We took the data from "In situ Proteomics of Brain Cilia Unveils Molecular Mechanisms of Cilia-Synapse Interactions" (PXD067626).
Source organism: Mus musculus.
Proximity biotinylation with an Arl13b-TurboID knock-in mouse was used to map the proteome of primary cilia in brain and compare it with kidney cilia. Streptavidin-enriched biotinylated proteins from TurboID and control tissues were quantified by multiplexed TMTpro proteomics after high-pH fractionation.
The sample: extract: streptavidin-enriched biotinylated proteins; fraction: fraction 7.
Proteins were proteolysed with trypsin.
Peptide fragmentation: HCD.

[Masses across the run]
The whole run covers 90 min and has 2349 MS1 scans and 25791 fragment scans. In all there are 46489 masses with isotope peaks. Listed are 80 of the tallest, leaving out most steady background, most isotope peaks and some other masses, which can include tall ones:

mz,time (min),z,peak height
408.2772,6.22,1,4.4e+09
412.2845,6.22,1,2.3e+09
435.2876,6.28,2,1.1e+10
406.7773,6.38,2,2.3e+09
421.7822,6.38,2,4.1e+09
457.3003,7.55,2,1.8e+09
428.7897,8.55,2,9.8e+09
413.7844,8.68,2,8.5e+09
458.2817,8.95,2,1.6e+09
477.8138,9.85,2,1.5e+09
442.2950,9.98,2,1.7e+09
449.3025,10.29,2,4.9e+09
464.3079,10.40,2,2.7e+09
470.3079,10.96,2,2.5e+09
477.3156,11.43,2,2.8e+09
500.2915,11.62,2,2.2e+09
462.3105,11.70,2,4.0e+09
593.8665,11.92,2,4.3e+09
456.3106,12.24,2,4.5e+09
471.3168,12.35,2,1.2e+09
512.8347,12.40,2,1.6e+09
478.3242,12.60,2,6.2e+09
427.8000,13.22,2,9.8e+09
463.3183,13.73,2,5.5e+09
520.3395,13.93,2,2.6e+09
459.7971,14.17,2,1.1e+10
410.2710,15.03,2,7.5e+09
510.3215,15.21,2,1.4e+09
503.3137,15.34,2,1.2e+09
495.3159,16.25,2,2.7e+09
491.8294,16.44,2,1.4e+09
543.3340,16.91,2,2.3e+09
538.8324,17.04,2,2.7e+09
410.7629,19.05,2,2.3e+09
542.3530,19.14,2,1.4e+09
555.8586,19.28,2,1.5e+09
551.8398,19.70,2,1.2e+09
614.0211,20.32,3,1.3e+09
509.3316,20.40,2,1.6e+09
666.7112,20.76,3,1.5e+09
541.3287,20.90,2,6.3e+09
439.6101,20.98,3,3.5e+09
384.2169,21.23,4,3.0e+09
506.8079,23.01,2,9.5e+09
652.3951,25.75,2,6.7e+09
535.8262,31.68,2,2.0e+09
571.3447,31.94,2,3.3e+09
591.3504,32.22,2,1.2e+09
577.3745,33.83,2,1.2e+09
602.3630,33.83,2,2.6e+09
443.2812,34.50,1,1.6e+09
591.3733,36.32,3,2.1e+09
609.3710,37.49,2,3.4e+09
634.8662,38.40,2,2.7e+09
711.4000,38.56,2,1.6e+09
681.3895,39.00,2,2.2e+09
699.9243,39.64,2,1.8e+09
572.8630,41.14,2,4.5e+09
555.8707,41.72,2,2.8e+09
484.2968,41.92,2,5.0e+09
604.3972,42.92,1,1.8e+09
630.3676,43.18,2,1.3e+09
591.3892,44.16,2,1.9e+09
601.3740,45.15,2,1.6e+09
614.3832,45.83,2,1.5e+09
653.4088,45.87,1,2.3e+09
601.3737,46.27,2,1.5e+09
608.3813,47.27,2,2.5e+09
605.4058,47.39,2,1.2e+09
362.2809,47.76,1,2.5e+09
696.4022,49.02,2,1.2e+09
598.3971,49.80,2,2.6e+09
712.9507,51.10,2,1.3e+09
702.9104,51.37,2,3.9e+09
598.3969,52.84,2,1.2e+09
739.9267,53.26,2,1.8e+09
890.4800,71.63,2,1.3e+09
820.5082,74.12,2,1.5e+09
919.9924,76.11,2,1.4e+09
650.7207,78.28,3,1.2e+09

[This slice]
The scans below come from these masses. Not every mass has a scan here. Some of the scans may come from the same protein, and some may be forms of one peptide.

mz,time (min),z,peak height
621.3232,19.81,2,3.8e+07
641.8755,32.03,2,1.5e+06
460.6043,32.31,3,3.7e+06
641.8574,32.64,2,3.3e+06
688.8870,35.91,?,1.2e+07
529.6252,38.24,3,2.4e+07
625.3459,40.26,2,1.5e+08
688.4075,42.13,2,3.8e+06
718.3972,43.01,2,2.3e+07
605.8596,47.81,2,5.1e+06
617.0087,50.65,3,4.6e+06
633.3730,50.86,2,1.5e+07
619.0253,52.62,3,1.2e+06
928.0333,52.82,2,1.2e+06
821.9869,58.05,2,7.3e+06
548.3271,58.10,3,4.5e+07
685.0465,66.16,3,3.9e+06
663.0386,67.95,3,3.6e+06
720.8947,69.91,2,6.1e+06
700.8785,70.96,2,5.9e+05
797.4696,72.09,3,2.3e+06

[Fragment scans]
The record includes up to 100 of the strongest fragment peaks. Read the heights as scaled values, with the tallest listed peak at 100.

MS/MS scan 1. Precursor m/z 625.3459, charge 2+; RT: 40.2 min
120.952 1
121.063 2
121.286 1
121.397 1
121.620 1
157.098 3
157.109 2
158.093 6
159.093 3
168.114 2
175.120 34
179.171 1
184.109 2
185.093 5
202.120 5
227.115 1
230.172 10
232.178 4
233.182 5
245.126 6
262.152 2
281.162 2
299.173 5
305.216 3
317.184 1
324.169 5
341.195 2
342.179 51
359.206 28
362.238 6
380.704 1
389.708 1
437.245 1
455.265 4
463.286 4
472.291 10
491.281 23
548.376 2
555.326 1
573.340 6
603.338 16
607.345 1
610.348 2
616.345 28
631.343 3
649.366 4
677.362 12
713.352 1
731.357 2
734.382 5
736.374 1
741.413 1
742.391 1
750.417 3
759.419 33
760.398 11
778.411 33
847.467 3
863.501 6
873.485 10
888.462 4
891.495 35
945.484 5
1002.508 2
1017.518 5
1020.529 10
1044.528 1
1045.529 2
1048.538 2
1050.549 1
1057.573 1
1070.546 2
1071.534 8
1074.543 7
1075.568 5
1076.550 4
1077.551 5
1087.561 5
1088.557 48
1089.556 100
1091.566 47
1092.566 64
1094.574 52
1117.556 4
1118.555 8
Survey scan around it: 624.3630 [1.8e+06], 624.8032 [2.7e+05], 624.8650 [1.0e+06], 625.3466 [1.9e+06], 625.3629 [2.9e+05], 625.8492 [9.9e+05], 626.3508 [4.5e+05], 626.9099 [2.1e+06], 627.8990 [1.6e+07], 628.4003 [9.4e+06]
Labelled peaks:
342.18	y3-NH3
891.50	b5
175.12	y1
778.41	b4
759.42	y6
616.35	prec-H2O++
359.21	y3
491.28	b2
677.36	b3
760.40	b4-H2O
472.29	y4
873.49	b5-H2O
245.13	y2-NH3
573.34	y5
362.24	b1
863.50	a5
158.09	y1-NH3
185.09	internal PS
455.27	y4-NH3
463.29	a2
649.37	a3
888.46	y7
305.22	cleaved tag
159.09	imm W
157.10	internal PS-CO
750.42	a4
157.11	y1-H2O
262.15	y2
341.20	y3-H2O
555.33	y5-H2O
742.39	y6-NH3
1057.57	b7-H2O
741.41	y6-H2O
Interpretation: (tmtpro)-GEWTLPSR
Assignment confidence: very strong
From: Palmitoyl-protein thioesterase ABHD10, mitochondrial (Abhd10, Q6PE15)

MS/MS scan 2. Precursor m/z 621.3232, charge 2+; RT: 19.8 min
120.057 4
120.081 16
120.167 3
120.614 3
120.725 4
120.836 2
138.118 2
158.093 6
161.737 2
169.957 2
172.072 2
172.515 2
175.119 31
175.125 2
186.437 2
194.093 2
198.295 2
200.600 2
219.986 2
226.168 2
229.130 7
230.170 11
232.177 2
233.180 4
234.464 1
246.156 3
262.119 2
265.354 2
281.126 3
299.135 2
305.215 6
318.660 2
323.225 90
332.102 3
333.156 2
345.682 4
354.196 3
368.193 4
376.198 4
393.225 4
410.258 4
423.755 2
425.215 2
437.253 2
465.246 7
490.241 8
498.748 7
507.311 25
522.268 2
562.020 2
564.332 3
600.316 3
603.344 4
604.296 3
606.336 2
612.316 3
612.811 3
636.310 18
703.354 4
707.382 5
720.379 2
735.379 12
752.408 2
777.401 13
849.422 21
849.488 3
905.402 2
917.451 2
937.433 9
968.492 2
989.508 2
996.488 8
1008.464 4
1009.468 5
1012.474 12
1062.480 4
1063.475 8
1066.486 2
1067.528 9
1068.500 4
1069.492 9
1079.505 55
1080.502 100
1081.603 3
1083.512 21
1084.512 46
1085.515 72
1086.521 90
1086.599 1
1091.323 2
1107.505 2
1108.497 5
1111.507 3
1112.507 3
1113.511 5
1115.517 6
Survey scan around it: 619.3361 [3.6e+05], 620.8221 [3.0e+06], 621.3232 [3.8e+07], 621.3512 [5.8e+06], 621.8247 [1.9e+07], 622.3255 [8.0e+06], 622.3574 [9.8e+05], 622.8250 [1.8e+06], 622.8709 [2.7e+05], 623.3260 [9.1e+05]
Labelled peaks:
175.12	y1
849.42	b5
636.31	b3
120.08	imm F
777.40	y7
735.38	b4
1067.53	b7
996.49	b6
490.24	y4-NH3
229.13	y2-NH3
465.25	b1
158.09	y1-NH3
305.22	cleaved tag
707.38	a4
393.23	y3
703.35	y6-NH3
376.20	y3-NH3
612.81	prec-NH3++
246.16	y2
612.32	prec-H2O++
968.49	a6
606.34	y5
720.38	y6
333.16	internal NFA
437.25	a1
522.27	b2
Interpretation: (tmtpro)-C(cam)GNVNFAR
Assignment confidence: very strong
From: Zinc finger Ran-binding domain-containing protein 2 (Zranb2, Q9R020)

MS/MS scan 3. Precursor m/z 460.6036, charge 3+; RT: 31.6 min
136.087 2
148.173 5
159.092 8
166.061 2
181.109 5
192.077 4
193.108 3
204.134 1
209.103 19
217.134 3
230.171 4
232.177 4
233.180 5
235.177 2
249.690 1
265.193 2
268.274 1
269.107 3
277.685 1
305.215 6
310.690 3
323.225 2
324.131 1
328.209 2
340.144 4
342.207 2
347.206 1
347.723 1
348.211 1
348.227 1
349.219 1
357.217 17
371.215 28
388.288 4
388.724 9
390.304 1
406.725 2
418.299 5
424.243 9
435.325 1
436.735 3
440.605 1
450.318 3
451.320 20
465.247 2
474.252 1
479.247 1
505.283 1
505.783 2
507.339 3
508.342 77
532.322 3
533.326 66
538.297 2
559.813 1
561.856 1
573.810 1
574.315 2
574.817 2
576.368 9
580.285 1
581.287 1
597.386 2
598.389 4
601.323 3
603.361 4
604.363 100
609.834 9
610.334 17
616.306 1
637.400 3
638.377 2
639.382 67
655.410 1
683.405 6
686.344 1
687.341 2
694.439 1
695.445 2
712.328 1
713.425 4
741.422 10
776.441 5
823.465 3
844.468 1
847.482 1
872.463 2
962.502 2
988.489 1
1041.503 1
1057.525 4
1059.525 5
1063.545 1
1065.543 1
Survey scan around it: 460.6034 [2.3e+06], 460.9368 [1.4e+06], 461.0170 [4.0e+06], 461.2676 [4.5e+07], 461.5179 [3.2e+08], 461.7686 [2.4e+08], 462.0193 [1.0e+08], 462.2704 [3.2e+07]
Labelled peaks:
604.36	b3
508.34	y2
639.38	y3
533.33	b2
371.22	b4++
451.32	y1
209.10	internal AH
741.42	b4
424.24	y5++
388.72	y4++
576.37	a3
305.22	cleaved tag
418.30	b1
181.11	internal AH-CO
776.44	y4
713.43	a4
340.14	internal AHM
269.11	internal HM
436.74	b5++
465.25	b6++
962.50	y6
872.46	b5
390.30	a1
324.13	internal DAH
847.48	y5
844.47	a5
Interpretation: (tmtpro)-LDAHMGK(tmtpro)
Assignment confidence: very strong
From: Superkiller complex protein 3 (Skic3, F8VPK0)

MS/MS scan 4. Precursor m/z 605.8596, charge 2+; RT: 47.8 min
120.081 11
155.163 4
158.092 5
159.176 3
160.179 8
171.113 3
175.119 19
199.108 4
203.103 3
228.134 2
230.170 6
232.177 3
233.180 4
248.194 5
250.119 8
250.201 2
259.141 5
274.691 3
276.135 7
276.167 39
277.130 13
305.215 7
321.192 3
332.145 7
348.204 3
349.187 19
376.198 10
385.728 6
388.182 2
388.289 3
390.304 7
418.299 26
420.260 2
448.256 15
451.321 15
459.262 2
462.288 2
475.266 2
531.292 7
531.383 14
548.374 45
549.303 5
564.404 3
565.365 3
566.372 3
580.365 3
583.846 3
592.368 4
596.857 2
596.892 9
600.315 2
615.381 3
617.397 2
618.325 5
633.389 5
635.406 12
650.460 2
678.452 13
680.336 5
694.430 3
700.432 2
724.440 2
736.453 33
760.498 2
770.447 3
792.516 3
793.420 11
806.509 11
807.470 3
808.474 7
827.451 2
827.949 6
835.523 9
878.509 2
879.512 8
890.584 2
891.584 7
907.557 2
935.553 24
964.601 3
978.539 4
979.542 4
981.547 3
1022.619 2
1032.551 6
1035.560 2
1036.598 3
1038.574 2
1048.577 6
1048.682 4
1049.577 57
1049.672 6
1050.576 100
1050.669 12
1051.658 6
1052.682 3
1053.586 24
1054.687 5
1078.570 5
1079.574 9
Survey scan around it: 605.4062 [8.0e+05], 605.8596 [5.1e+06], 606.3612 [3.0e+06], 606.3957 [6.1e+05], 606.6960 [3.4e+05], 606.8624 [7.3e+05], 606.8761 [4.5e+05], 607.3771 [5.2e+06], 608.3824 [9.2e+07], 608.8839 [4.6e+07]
Labelled peaks:
276.17	y2
418.30	b1
935.55	b5
175.12	y1
531.38	b2
678.45	b3
793.42	y6
120.08	imm F
806.51	b4
390.30	a1
305.22	cleaved tag
158.09	y1-NH3
259.14	y2-NH3
680.34	y5
1036.60	b6
596.86	prec-H2O++
907.56	a5
650.46	a3
388.18	y3-NH3
Interpretation: (tmtpro)-ILFQETR
Assignment confidence: strong
From: Serine/threonine-protein kinase TAO3 (Taok3, Q8BYC6)

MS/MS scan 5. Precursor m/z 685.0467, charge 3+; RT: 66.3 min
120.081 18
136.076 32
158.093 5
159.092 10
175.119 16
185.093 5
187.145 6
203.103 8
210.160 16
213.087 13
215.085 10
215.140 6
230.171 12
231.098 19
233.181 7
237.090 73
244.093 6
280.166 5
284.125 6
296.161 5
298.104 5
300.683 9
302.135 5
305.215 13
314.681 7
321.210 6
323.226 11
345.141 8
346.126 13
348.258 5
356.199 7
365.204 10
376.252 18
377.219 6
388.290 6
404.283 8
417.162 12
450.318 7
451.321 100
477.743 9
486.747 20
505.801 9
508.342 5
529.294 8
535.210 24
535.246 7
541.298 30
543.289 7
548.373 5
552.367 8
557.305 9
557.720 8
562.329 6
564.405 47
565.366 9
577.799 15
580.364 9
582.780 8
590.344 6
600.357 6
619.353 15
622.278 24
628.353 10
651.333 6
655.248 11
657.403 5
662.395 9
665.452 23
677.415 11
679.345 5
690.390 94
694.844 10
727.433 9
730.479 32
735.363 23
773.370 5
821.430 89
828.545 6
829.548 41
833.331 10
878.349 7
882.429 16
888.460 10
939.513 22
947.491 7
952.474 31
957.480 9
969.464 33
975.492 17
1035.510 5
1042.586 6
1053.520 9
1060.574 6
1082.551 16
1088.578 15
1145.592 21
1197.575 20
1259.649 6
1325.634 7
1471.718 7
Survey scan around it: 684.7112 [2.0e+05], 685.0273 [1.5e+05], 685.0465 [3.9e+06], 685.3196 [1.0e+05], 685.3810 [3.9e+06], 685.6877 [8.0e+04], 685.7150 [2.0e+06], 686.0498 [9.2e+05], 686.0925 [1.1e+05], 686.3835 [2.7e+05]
Labelled peaks:
451.32	y1
564.41	y2
665.45	y3
1145.59	b11
120.08	imm F
975.49	b9
1088.58	b10
305.22	cleaved tag
888.46	b8
694.84	b13++
557.31	b5
957.48	b9-H2O
345.14	internal NET
947.49	a9
1471.72	b14-H2O
1259.65	b12
284.13	b3-H2O
1060.57	a10
302.14	b3
Interpretation: (ac)-ASTVRPSFSLGNETLK(tmtpro)
Assignment confidence: strong
From: Xaa-Pro dipeptidase (Pepd, Q11136)

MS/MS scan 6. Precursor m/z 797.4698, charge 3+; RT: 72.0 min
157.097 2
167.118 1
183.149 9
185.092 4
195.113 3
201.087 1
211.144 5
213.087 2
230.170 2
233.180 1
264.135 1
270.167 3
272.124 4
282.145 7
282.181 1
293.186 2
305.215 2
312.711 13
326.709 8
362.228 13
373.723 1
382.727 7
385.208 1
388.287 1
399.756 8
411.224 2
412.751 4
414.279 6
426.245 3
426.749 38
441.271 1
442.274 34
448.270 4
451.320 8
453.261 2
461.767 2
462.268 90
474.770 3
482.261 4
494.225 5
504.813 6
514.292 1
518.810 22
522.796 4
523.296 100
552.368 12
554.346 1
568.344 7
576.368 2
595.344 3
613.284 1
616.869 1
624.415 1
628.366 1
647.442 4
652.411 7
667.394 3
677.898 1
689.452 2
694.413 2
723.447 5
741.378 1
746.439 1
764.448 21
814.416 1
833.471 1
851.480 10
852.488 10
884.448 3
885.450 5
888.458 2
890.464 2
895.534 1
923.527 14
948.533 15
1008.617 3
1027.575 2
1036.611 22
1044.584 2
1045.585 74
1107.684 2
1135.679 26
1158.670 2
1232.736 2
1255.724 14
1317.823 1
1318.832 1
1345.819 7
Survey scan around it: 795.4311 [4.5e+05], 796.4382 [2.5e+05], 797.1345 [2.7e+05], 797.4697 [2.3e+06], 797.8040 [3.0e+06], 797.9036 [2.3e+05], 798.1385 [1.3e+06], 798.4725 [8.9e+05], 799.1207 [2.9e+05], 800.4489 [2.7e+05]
Labelled peaks:
523.30	y7++
462.27	b6++
1045.59	y7
426.75	b5++
442.27	b1
1135.68	b8
518.81	b7++
1036.61	b7
764.45	y4
948.53	y6
1255.72	y9
923.53	b6
362.23	b4++
552.37	y2
852.49	b5
851.48	y5
183.15	internal PL-CO
326.71	b3++
451.32	y1
282.15	internal PPS
1345.82	b10
382.73	y4++
652.41	b3
568.34	b8++
414.28	a1
211.14	internal PL
494.23	internal PPSPD
723.45	b4
482.26	internal PLAEA
272.12	internal AEA
185.09	internal PS
474.77	y6++
426.25	y5++
667.39	y3
270.17	b2++
595.34	internal PLAEAL
1008.62	a7
195.11	internal PP
1158.67	y8
157.10	internal PS-CO
1027.58	y7-H2O
1107.68	a8
305.22	cleaved tag
213.09	internal PD
411.22	internal PLAE
1232.74	b9
453.26	b6-H2O++
624.42	a3
282.18	internal PLA
1318.83	a10 13C
833.47	y5-H2O
1317.82	a10
514.29	y7-H2O++
373.72	y4-H2O++
628.37	y9++
167.12	internal PP-CO
201.09	internal AE
264.14	internal PPS-H2O
895.53	a6
746.44	y4-H2O
385.21	internal LAEA
677.90	y10++
616.87	b9++
Interpretation: (tmtpro)-HPLAEALVPIPPSPDTK(tmtpro)
Assignment confidence: very strong
From: Serine/threonine-protein kinase STK11 (Stk11, Q9WTK7)

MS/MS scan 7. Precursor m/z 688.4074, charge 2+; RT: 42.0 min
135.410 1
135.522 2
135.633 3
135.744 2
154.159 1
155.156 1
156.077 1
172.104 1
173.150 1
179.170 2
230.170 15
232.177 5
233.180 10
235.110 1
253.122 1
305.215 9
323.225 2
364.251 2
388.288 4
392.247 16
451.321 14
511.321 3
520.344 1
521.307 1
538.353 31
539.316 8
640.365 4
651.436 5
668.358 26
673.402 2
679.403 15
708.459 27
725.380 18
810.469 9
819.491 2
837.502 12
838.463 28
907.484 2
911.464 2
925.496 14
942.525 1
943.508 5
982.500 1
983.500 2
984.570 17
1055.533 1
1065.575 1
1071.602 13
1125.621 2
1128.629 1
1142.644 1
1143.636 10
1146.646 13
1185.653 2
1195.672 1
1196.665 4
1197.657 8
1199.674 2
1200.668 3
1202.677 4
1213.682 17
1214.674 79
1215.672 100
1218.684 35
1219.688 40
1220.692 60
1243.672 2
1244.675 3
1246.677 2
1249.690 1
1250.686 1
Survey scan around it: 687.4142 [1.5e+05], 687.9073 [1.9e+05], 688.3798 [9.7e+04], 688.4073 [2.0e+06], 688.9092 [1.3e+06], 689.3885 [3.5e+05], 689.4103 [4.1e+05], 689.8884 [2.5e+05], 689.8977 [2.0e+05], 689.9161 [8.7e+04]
Labelled peaks:
538.35	y2
838.46	b5
708.46	y4
668.36	b3
725.38	b4
984.57	y6
392.25	b1
679.40	prec-H2O++
451.32	y1
925.50	b6
837.50	y5
810.47	a5
305.22	cleaved tag
539.32	b2
651.44	y3
640.37	a3
511.32	a2
364.25	a1
907.48	b6-H2O
819.49	y5-H2O
521.31	b2-H2O
520.34	y2-H2O
Interpretation: (tmtpro)-SFEGISK(tmtpro)
Assignment confidence: weak
Lower-ranked matches: (tmtpro)-SFEGLSK(tmtpro) - weak
These differ only by I and L, which have the same mass.
From: Xaa-Pro dipeptidase (Pepd, Q11136) (or a close relative)

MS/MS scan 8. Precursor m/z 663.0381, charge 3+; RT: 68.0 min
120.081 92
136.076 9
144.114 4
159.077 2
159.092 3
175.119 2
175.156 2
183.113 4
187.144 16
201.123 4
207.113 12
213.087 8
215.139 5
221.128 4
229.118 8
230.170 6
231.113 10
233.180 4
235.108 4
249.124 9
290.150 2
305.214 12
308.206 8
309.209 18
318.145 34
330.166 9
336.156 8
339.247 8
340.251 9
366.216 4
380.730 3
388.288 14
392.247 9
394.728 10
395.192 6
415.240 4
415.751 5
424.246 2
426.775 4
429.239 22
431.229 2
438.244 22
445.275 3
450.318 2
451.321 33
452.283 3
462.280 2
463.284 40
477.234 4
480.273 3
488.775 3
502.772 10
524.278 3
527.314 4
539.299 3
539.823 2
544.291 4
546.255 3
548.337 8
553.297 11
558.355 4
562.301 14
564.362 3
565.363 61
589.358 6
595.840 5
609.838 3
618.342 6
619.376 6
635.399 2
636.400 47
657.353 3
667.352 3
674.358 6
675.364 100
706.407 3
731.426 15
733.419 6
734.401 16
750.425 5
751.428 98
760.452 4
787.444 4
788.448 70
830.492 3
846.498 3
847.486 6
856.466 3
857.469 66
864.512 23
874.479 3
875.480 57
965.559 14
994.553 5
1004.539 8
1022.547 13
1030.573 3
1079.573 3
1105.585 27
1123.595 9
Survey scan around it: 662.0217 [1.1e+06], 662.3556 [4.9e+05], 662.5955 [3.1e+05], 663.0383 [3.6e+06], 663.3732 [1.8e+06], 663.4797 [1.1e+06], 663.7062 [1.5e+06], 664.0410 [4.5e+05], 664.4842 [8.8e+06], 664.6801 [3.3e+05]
Labelled peaks:
675.36	b4
751.43	y4
120.08	imm F
788.45	b5
857.47	b6-H2O
565.36	y2
875.48	b6
636.40	y3
463.28	b2
318.15	internal SFT-H2O
451.32	y1
1105.59	b8-H2O
864.51	y5
734.40	y4-NH3
187.14	internal TI-CO
965.56	y6
1022.55	b7
207.11	internal SF-CO
305.21	cleaved tag
231.11	internal FT-H2O
1123.60	b8
330.17	internal TID
249.12	internal FT
392.25	b1
1004.54	b7-H2O
548.34	y2-NH3
213.09	internal PD
336.16	internal SFT
229.12	internal DI
619.38	y3-NH3
847.49	y5-NH3
733.42	y4-H2O
215.14	internal TI
994.55	a7
221.13	internal FT-CO
183.11	internal IS-H2O
477.23	internal FTID
235.11	internal SF
201.12	internal IS
760.45	a5
846.50	y5-H2O
445.28	b2-H2O
424.25	y5-NH3++
Interpretation: (tmtpro)-SAPDISFTIDANK(tmtpro)
Assignment confidence: very strong
From: Dystrobrevin alpha (Dtna, Q9D2N4)

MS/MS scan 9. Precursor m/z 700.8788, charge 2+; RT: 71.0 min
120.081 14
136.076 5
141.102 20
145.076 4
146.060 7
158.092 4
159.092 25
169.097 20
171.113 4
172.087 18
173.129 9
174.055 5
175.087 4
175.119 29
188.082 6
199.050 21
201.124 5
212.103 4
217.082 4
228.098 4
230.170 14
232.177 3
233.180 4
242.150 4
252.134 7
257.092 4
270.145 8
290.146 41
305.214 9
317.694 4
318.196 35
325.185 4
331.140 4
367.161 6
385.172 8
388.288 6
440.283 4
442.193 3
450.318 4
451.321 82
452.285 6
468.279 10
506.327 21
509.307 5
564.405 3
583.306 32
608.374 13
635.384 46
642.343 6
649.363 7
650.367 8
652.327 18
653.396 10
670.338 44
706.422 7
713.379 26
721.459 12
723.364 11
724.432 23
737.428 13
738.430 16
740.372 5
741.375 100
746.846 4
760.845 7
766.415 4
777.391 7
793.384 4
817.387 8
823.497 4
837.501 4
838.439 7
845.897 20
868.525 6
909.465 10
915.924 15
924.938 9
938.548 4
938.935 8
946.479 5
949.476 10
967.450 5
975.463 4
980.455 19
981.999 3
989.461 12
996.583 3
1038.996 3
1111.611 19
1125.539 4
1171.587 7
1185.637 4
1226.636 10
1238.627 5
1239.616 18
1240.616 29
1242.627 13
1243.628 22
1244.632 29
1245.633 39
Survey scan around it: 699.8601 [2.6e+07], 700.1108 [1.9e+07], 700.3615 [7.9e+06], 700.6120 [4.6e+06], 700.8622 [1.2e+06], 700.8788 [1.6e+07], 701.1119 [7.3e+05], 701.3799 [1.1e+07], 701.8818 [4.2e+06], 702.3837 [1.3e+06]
Labelled peaks:
290.15	y2
175.12	y1
1111.61	b7
120.08	imm F
608.37	b3
721.46	b4
949.48	y8
1226.64	b8
305.21	cleaved tag
452.29	b1
868.53	b5
509.31	b2
793.38	y6
158.09	y1-NH3
996.58	b6
Interpretation: (tmtpro)-FGVLFQDDR
Assignment confidence: strong
From: Costars family protein ABRACL (Abracl, Q4KML4)

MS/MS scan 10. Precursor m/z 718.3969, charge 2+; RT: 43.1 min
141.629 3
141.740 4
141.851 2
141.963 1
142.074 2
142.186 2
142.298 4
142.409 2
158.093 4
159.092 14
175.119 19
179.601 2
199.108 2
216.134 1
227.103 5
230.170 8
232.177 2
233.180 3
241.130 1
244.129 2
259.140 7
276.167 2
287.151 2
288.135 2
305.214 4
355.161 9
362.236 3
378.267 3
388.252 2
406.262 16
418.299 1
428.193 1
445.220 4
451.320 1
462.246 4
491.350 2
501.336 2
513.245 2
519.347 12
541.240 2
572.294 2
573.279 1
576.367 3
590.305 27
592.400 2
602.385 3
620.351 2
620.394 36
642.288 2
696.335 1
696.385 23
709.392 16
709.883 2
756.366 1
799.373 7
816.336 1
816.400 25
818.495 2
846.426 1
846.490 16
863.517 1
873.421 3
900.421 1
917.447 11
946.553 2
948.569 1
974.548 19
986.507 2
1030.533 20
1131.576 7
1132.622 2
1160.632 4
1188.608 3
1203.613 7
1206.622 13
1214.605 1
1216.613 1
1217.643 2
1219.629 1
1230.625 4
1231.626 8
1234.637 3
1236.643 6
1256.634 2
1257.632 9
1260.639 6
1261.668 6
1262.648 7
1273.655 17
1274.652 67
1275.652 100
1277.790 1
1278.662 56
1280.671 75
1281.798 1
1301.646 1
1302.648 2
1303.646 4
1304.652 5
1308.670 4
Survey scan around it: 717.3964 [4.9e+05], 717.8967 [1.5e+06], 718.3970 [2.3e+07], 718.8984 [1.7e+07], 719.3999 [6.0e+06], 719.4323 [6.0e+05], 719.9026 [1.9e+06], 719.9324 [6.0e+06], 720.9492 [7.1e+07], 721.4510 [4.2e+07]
Labelled peaks:
620.39	b3
590.31	y4
816.40	y6
1030.53	y8
175.12	y1
974.55	b6
846.49	b5
709.39	prec-H2O++
406.26	b1
159.09	imm W
519.35	b2
917.45	y7
355.16	internal PEQ
799.37	y6-NH3
259.14	y2-NH3
1261.67	b8
445.22	y3-NH3
305.21	cleaved tag
158.09	y1-NH3
462.25	y3
1160.63	b7
378.27	a1
602.39	b3-H2O
709.88	prec-NH3++
818.50	a5
501.34	b2-H2O
541.24	internal PEQW
276.17	y2
642.29	internal PEQWT
572.29	y4-H2O
592.40	a3
946.55	a6
491.35	a2
900.42	y7-NH3
573.28	y4-NH3
Interpretation: (tmtpro)-TLTPEQWTR
Assignment confidence: very strong
From: BolA-like protein 2 (Bola2, Q8BGS2)

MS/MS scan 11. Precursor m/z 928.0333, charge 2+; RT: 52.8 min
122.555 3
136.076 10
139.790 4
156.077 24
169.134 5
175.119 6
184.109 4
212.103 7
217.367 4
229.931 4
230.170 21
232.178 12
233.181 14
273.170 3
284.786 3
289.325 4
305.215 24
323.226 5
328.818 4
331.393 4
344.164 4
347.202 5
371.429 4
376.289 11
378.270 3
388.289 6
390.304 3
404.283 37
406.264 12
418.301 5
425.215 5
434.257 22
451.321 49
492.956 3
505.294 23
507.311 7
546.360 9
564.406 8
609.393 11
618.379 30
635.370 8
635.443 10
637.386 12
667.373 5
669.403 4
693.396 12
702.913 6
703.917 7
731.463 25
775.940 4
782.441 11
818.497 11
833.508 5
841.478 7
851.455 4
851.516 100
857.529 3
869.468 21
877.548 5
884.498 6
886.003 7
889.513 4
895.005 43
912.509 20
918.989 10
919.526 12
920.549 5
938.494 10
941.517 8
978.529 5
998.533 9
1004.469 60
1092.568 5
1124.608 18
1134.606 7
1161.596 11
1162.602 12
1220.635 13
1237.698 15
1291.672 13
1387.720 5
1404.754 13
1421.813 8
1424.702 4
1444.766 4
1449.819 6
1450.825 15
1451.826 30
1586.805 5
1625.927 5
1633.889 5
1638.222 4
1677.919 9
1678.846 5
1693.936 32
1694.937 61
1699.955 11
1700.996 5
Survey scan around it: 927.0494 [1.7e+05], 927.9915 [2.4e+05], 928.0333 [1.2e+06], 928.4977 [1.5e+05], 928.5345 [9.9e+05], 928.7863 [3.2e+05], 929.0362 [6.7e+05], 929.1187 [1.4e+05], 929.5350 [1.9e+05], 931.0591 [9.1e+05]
Labelled peaks:
451.32	y1
618.38	b3
731.46	b4
305.22	cleaved tag
505.29	b2
434.26	b1
1124.61	y7
1237.70	y8
1404.75	b10
1291.67	b9
1220.64	b8
406.26	a1
919.53	prec-NH3++
818.50	b5
635.44	y3
564.41	y2
1421.81	y10
667.37	y9-NH3++
877.55	y5
1387.72	b10-NH3
1092.57	b7
978.53	b6
Interpretation: (tmtpro)-EAILSC(cam)NQALK(tmtpro)
Assignment confidence: very strong
From: Superkiller complex protein 3 (Skic3, F8VPK0)

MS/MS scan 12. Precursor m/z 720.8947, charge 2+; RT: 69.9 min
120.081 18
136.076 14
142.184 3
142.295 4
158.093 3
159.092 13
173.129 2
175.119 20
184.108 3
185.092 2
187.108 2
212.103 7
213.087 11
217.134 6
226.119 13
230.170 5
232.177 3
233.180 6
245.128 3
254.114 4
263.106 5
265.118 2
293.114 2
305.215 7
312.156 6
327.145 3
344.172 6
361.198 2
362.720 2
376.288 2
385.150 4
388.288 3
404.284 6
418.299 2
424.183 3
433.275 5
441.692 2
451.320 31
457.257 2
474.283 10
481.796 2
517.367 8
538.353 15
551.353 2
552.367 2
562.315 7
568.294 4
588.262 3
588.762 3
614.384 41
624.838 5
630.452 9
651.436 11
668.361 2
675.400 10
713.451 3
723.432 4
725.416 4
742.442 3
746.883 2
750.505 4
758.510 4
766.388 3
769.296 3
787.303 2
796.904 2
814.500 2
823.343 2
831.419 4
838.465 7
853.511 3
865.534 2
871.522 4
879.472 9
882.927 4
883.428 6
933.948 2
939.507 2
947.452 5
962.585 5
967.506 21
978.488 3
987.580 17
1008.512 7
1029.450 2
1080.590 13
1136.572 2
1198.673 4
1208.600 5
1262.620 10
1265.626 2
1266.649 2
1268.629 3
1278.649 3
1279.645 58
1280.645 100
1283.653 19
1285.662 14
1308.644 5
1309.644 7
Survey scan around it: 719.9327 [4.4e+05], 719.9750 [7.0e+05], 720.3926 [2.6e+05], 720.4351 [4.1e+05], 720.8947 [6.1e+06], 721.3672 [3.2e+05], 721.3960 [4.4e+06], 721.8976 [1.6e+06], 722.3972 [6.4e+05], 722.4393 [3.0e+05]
Labelled peaks:
967.51	b5
175.12	y1
136.08	imm Y
159.09	imm W
1080.59	b6
474.28	y3
675.40	b3
879.47	y6
1008.51	y7
562.32	b2
838.47	b4
305.22	cleaved tag
344.17	y2-NH3
433.28	b1
158.09	y1-NH3
766.39	y5
361.20	y2
939.51	a5
457.26	y3-NH3
Interpretation: (tmtpro)-QELYELWR
Assignment confidence: very strong
From: Superkiller complex protein 3 (Skic3, F8VPK0)

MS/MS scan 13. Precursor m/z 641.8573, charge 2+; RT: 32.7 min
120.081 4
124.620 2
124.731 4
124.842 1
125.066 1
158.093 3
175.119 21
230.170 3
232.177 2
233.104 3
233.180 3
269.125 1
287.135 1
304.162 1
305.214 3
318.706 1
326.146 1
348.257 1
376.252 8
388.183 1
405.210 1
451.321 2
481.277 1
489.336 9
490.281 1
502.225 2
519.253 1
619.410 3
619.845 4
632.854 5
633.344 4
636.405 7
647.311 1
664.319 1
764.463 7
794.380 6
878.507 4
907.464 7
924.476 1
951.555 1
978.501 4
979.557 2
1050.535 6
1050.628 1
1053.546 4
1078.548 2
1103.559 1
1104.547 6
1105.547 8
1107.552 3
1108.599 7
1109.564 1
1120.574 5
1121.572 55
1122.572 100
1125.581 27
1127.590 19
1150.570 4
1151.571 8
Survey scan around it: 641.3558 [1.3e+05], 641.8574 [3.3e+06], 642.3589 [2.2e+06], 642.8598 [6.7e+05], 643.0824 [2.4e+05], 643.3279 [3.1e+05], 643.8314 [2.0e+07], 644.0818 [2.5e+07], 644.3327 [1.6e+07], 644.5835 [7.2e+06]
Labelled peaks:
175.12	y1
489.34	b2
376.25	b1
907.46	y7
1108.60	b7
636.41	b3
764.46	b4
794.38	y6
632.85	prec-H2O++
878.51	b5
633.34	prec-NH3++
120.08	imm F
158.09	y1-NH3
305.21	cleaved tag
979.56	b6
502.23	y4-NH3
647.31	y5
304.16	y2
348.26	a1
951.56	a6
405.21	y3
287.14	y2-NH3
388.18	y3-NH3
519.25	y4
Interpretation: (tmtpro)-ALFQNTER
Assignment confidence: very strong
From: Centromere/kinetochore protein zw10 homolog (Zw10, O54692)

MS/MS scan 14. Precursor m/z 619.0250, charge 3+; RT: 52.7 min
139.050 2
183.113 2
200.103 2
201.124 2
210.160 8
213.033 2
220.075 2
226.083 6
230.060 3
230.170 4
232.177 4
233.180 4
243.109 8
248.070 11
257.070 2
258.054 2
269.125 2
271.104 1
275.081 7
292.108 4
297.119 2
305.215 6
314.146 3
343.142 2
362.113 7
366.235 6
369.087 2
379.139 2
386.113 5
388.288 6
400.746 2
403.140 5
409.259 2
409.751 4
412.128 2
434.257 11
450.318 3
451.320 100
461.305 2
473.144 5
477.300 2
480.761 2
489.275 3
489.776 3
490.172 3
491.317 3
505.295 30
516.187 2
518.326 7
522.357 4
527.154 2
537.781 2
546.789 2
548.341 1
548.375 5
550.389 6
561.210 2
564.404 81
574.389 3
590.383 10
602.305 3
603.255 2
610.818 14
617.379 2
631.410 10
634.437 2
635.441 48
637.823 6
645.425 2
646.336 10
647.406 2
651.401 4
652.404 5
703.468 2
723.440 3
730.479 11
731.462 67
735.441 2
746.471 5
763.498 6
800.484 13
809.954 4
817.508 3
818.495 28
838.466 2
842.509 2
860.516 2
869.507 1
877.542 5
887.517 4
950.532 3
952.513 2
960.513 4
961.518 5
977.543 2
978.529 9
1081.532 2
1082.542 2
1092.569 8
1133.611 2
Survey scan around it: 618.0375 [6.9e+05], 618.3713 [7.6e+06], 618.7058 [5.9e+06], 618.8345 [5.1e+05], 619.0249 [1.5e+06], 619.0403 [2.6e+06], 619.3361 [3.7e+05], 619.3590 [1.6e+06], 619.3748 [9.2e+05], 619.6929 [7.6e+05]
Same neutral mass as scan 11, at another charge and at about the same time. The peaks in common include scan 11's b4, b5, b6, b7, y1, y2, y3 and y5.
Labelled peaks:
451.32	y1
564.40	y2
731.46	b4
635.44	y3
505.30	b2
818.50	b5
800.48	b5-H2O
248.07	internal SC(cam)
434.26	b1
590.38	a3
978.53	b6
243.11	internal NQ
1092.57	b7
275.08	internal C(cam)N
362.11	internal SC(cam)N
763.50	y4
305.22	cleaved tag
403.14	internal C(cam)NQ
746.47	y4-NH3
877.54	y5
961.52	b6-H2O 13C
960.51	b6-H2O
230.06	internal SC(cam)-H2O
490.17	internal SC(cam)NQ
950.53	a6
314.15	internal NQA
703.47	a4
201.12	internal LS
477.30	a2
860.52	y5-NH3
220.08	internal SC(cam)-CO
200.10	internal QA
183.11	internal LS-H2O
Interpretation: (tmtpro)-EAILSC(cam)NQALK(tmtpro)
Assignment confidence: very strong
From: Superkiller complex protein 3 (Skic3, F8VPK0)

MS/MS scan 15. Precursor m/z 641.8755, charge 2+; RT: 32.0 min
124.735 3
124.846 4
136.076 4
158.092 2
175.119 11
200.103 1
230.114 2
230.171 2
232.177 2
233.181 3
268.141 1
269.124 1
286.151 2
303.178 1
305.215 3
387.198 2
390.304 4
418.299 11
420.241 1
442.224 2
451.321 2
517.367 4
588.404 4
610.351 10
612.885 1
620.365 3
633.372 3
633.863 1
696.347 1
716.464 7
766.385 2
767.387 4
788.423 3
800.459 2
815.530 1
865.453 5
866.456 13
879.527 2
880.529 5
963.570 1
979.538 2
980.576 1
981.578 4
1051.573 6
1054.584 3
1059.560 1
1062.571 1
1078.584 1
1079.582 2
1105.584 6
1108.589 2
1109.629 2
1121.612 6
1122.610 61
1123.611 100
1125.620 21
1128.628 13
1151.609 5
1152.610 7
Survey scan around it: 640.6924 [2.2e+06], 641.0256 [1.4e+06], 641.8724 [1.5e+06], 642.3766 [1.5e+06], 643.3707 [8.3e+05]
Labelled peaks:
175.12	y1
418.30	b1
716.46	b4
865.45	y7
136.08	imm Y
517.37	b2
390.30	a1
588.40	b3
305.22	cleaved tag
387.20	y3-NH3
766.39	y6
286.15	y2-NH3
158.09	y1-NH3
879.53	b5
303.18	y2
980.58	b6
Interpretation: (tmtpro)-IVAQYTQR
Assignment confidence: very strong
From: Superkiller complex protein 3 (Skic3, F8VPK0)

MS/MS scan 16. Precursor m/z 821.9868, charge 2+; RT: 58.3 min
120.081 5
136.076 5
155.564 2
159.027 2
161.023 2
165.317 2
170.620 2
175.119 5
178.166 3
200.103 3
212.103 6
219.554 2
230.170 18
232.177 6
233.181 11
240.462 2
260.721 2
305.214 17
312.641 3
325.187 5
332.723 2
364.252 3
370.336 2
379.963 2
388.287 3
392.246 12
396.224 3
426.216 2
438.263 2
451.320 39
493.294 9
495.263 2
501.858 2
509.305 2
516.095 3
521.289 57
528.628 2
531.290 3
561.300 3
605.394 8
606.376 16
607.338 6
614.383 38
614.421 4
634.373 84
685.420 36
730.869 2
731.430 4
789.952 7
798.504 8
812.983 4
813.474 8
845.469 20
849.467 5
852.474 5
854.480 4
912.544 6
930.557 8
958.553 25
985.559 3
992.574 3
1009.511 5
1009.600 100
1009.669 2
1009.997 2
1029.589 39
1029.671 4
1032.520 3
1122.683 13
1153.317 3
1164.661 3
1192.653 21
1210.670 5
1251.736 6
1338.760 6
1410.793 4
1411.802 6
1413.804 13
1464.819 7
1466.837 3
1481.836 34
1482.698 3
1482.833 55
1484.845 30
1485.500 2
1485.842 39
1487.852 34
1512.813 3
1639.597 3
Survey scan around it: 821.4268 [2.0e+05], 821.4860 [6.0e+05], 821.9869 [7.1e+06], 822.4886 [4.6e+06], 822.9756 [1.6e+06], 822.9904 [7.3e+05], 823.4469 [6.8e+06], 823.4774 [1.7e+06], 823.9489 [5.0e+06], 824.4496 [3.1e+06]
Labelled peaks:
1009.60	y6
634.37	b3
521.29	b2
451.32	y1
1029.59	b7
614.38	y2
685.42	y3
958.55	b6
1192.65	b8
845.47	b5
305.21	cleaved tag
606.38	a3
1122.68	y7
392.25	b1
493.29	a2
798.50	y4
813.47	prec-NH3++
930.56	a6
212.10	internal PN
912.54	y5
1251.74	y8
325.19	internal LPN
136.08	imm Y
731.43	b4
812.98	prec-H2O++
992.57	y6-NH3
364.25	a1
396.22	internal PNLA
1164.66	a8
Interpretation: (tmtpro)-SELPNLAYK(tmtpro)
Assignment confidence: very strong
From: Palmitoyl-protein thioesterase ABHD10, mitochondrial (Abhd10, Q6PE15)

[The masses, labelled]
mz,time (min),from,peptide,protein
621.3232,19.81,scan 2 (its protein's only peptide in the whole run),(tmtpro)-C(cam)GNVNFAR,Zranb2 (rests on one peptide)
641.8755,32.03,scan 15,(tmtpro)-IVAQYTQR,Skic3
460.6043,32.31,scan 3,(tmtpro)-LDAHMGK(tmtpro),Skic3
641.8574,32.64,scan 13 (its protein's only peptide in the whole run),(tmtpro)-ALFQNTER,Zw10 (rests on one peptide)
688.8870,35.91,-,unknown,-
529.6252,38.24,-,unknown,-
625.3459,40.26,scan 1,(tmtpro)-GEWTLPSR,Abhd10
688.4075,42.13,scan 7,(tmtpro)-SFEGISK(tmtpro) (I or L uncertain),Pepd (or a close relative)
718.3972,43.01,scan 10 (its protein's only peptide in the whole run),(tmtpro)-TLTPEQWTR,Bola2 (rests on one peptide)
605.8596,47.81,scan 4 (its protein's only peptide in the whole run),(tmtpro)-ILFQETR,Taok3 (rests on one peptide)
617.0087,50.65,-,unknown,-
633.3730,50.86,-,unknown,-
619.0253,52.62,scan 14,(tmtpro)-EAILSC(cam)NQALK(tmtpro),Skic3
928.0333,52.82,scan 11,(tmtpro)-EAILSC(cam)NQALK(tmtpro),Skic3
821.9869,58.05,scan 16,(tmtpro)-SELPNLAYK(tmtpro),Abhd10
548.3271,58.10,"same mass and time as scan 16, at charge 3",(tmtpro)-SELPNLAYK(tmtpro),Abhd10
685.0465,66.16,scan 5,(ac)-ASTVRPSFSLGNETLK(tmtpro),Pepd
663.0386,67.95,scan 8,(tmtpro)-SAPDISFTIDANK(tmtpro),Dtna
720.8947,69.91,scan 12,(tmtpro)-QELYELWR,Skic3
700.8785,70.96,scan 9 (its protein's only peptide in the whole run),(tmtpro)-FGVLFQDDR,Abracl (rests on one peptide)
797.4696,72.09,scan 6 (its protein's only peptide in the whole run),(tmtpro)-HPLAEALVPIPPSPDTK(tmtpro),Stk11 (rests on one peptide)

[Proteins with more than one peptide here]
- Scans 1 and 16: 2 peptides of Palmitoyl-protein thioesterase ABHD10, mitochondrial (Abhd10, Q6PE15). These scans cover residues 52-60 and 192-199 of its 297 residues.
- Scans 3, 11, 12, 14 and 15: 4 peptides of Superkiller complex protein 3 (Skic3, F8VPK0). These scans cover residues 154-161, 324-334, 488-494 and 1201-1208 of its 1563 residues.
- Scans 5 and 7: 2 peptides of Xaa-Pro dipeptidase (Pepd, Q11136). These scans cover residues 2-17 and 162-168 of its 493 residues. 1 of the peptides could also come from a close relative.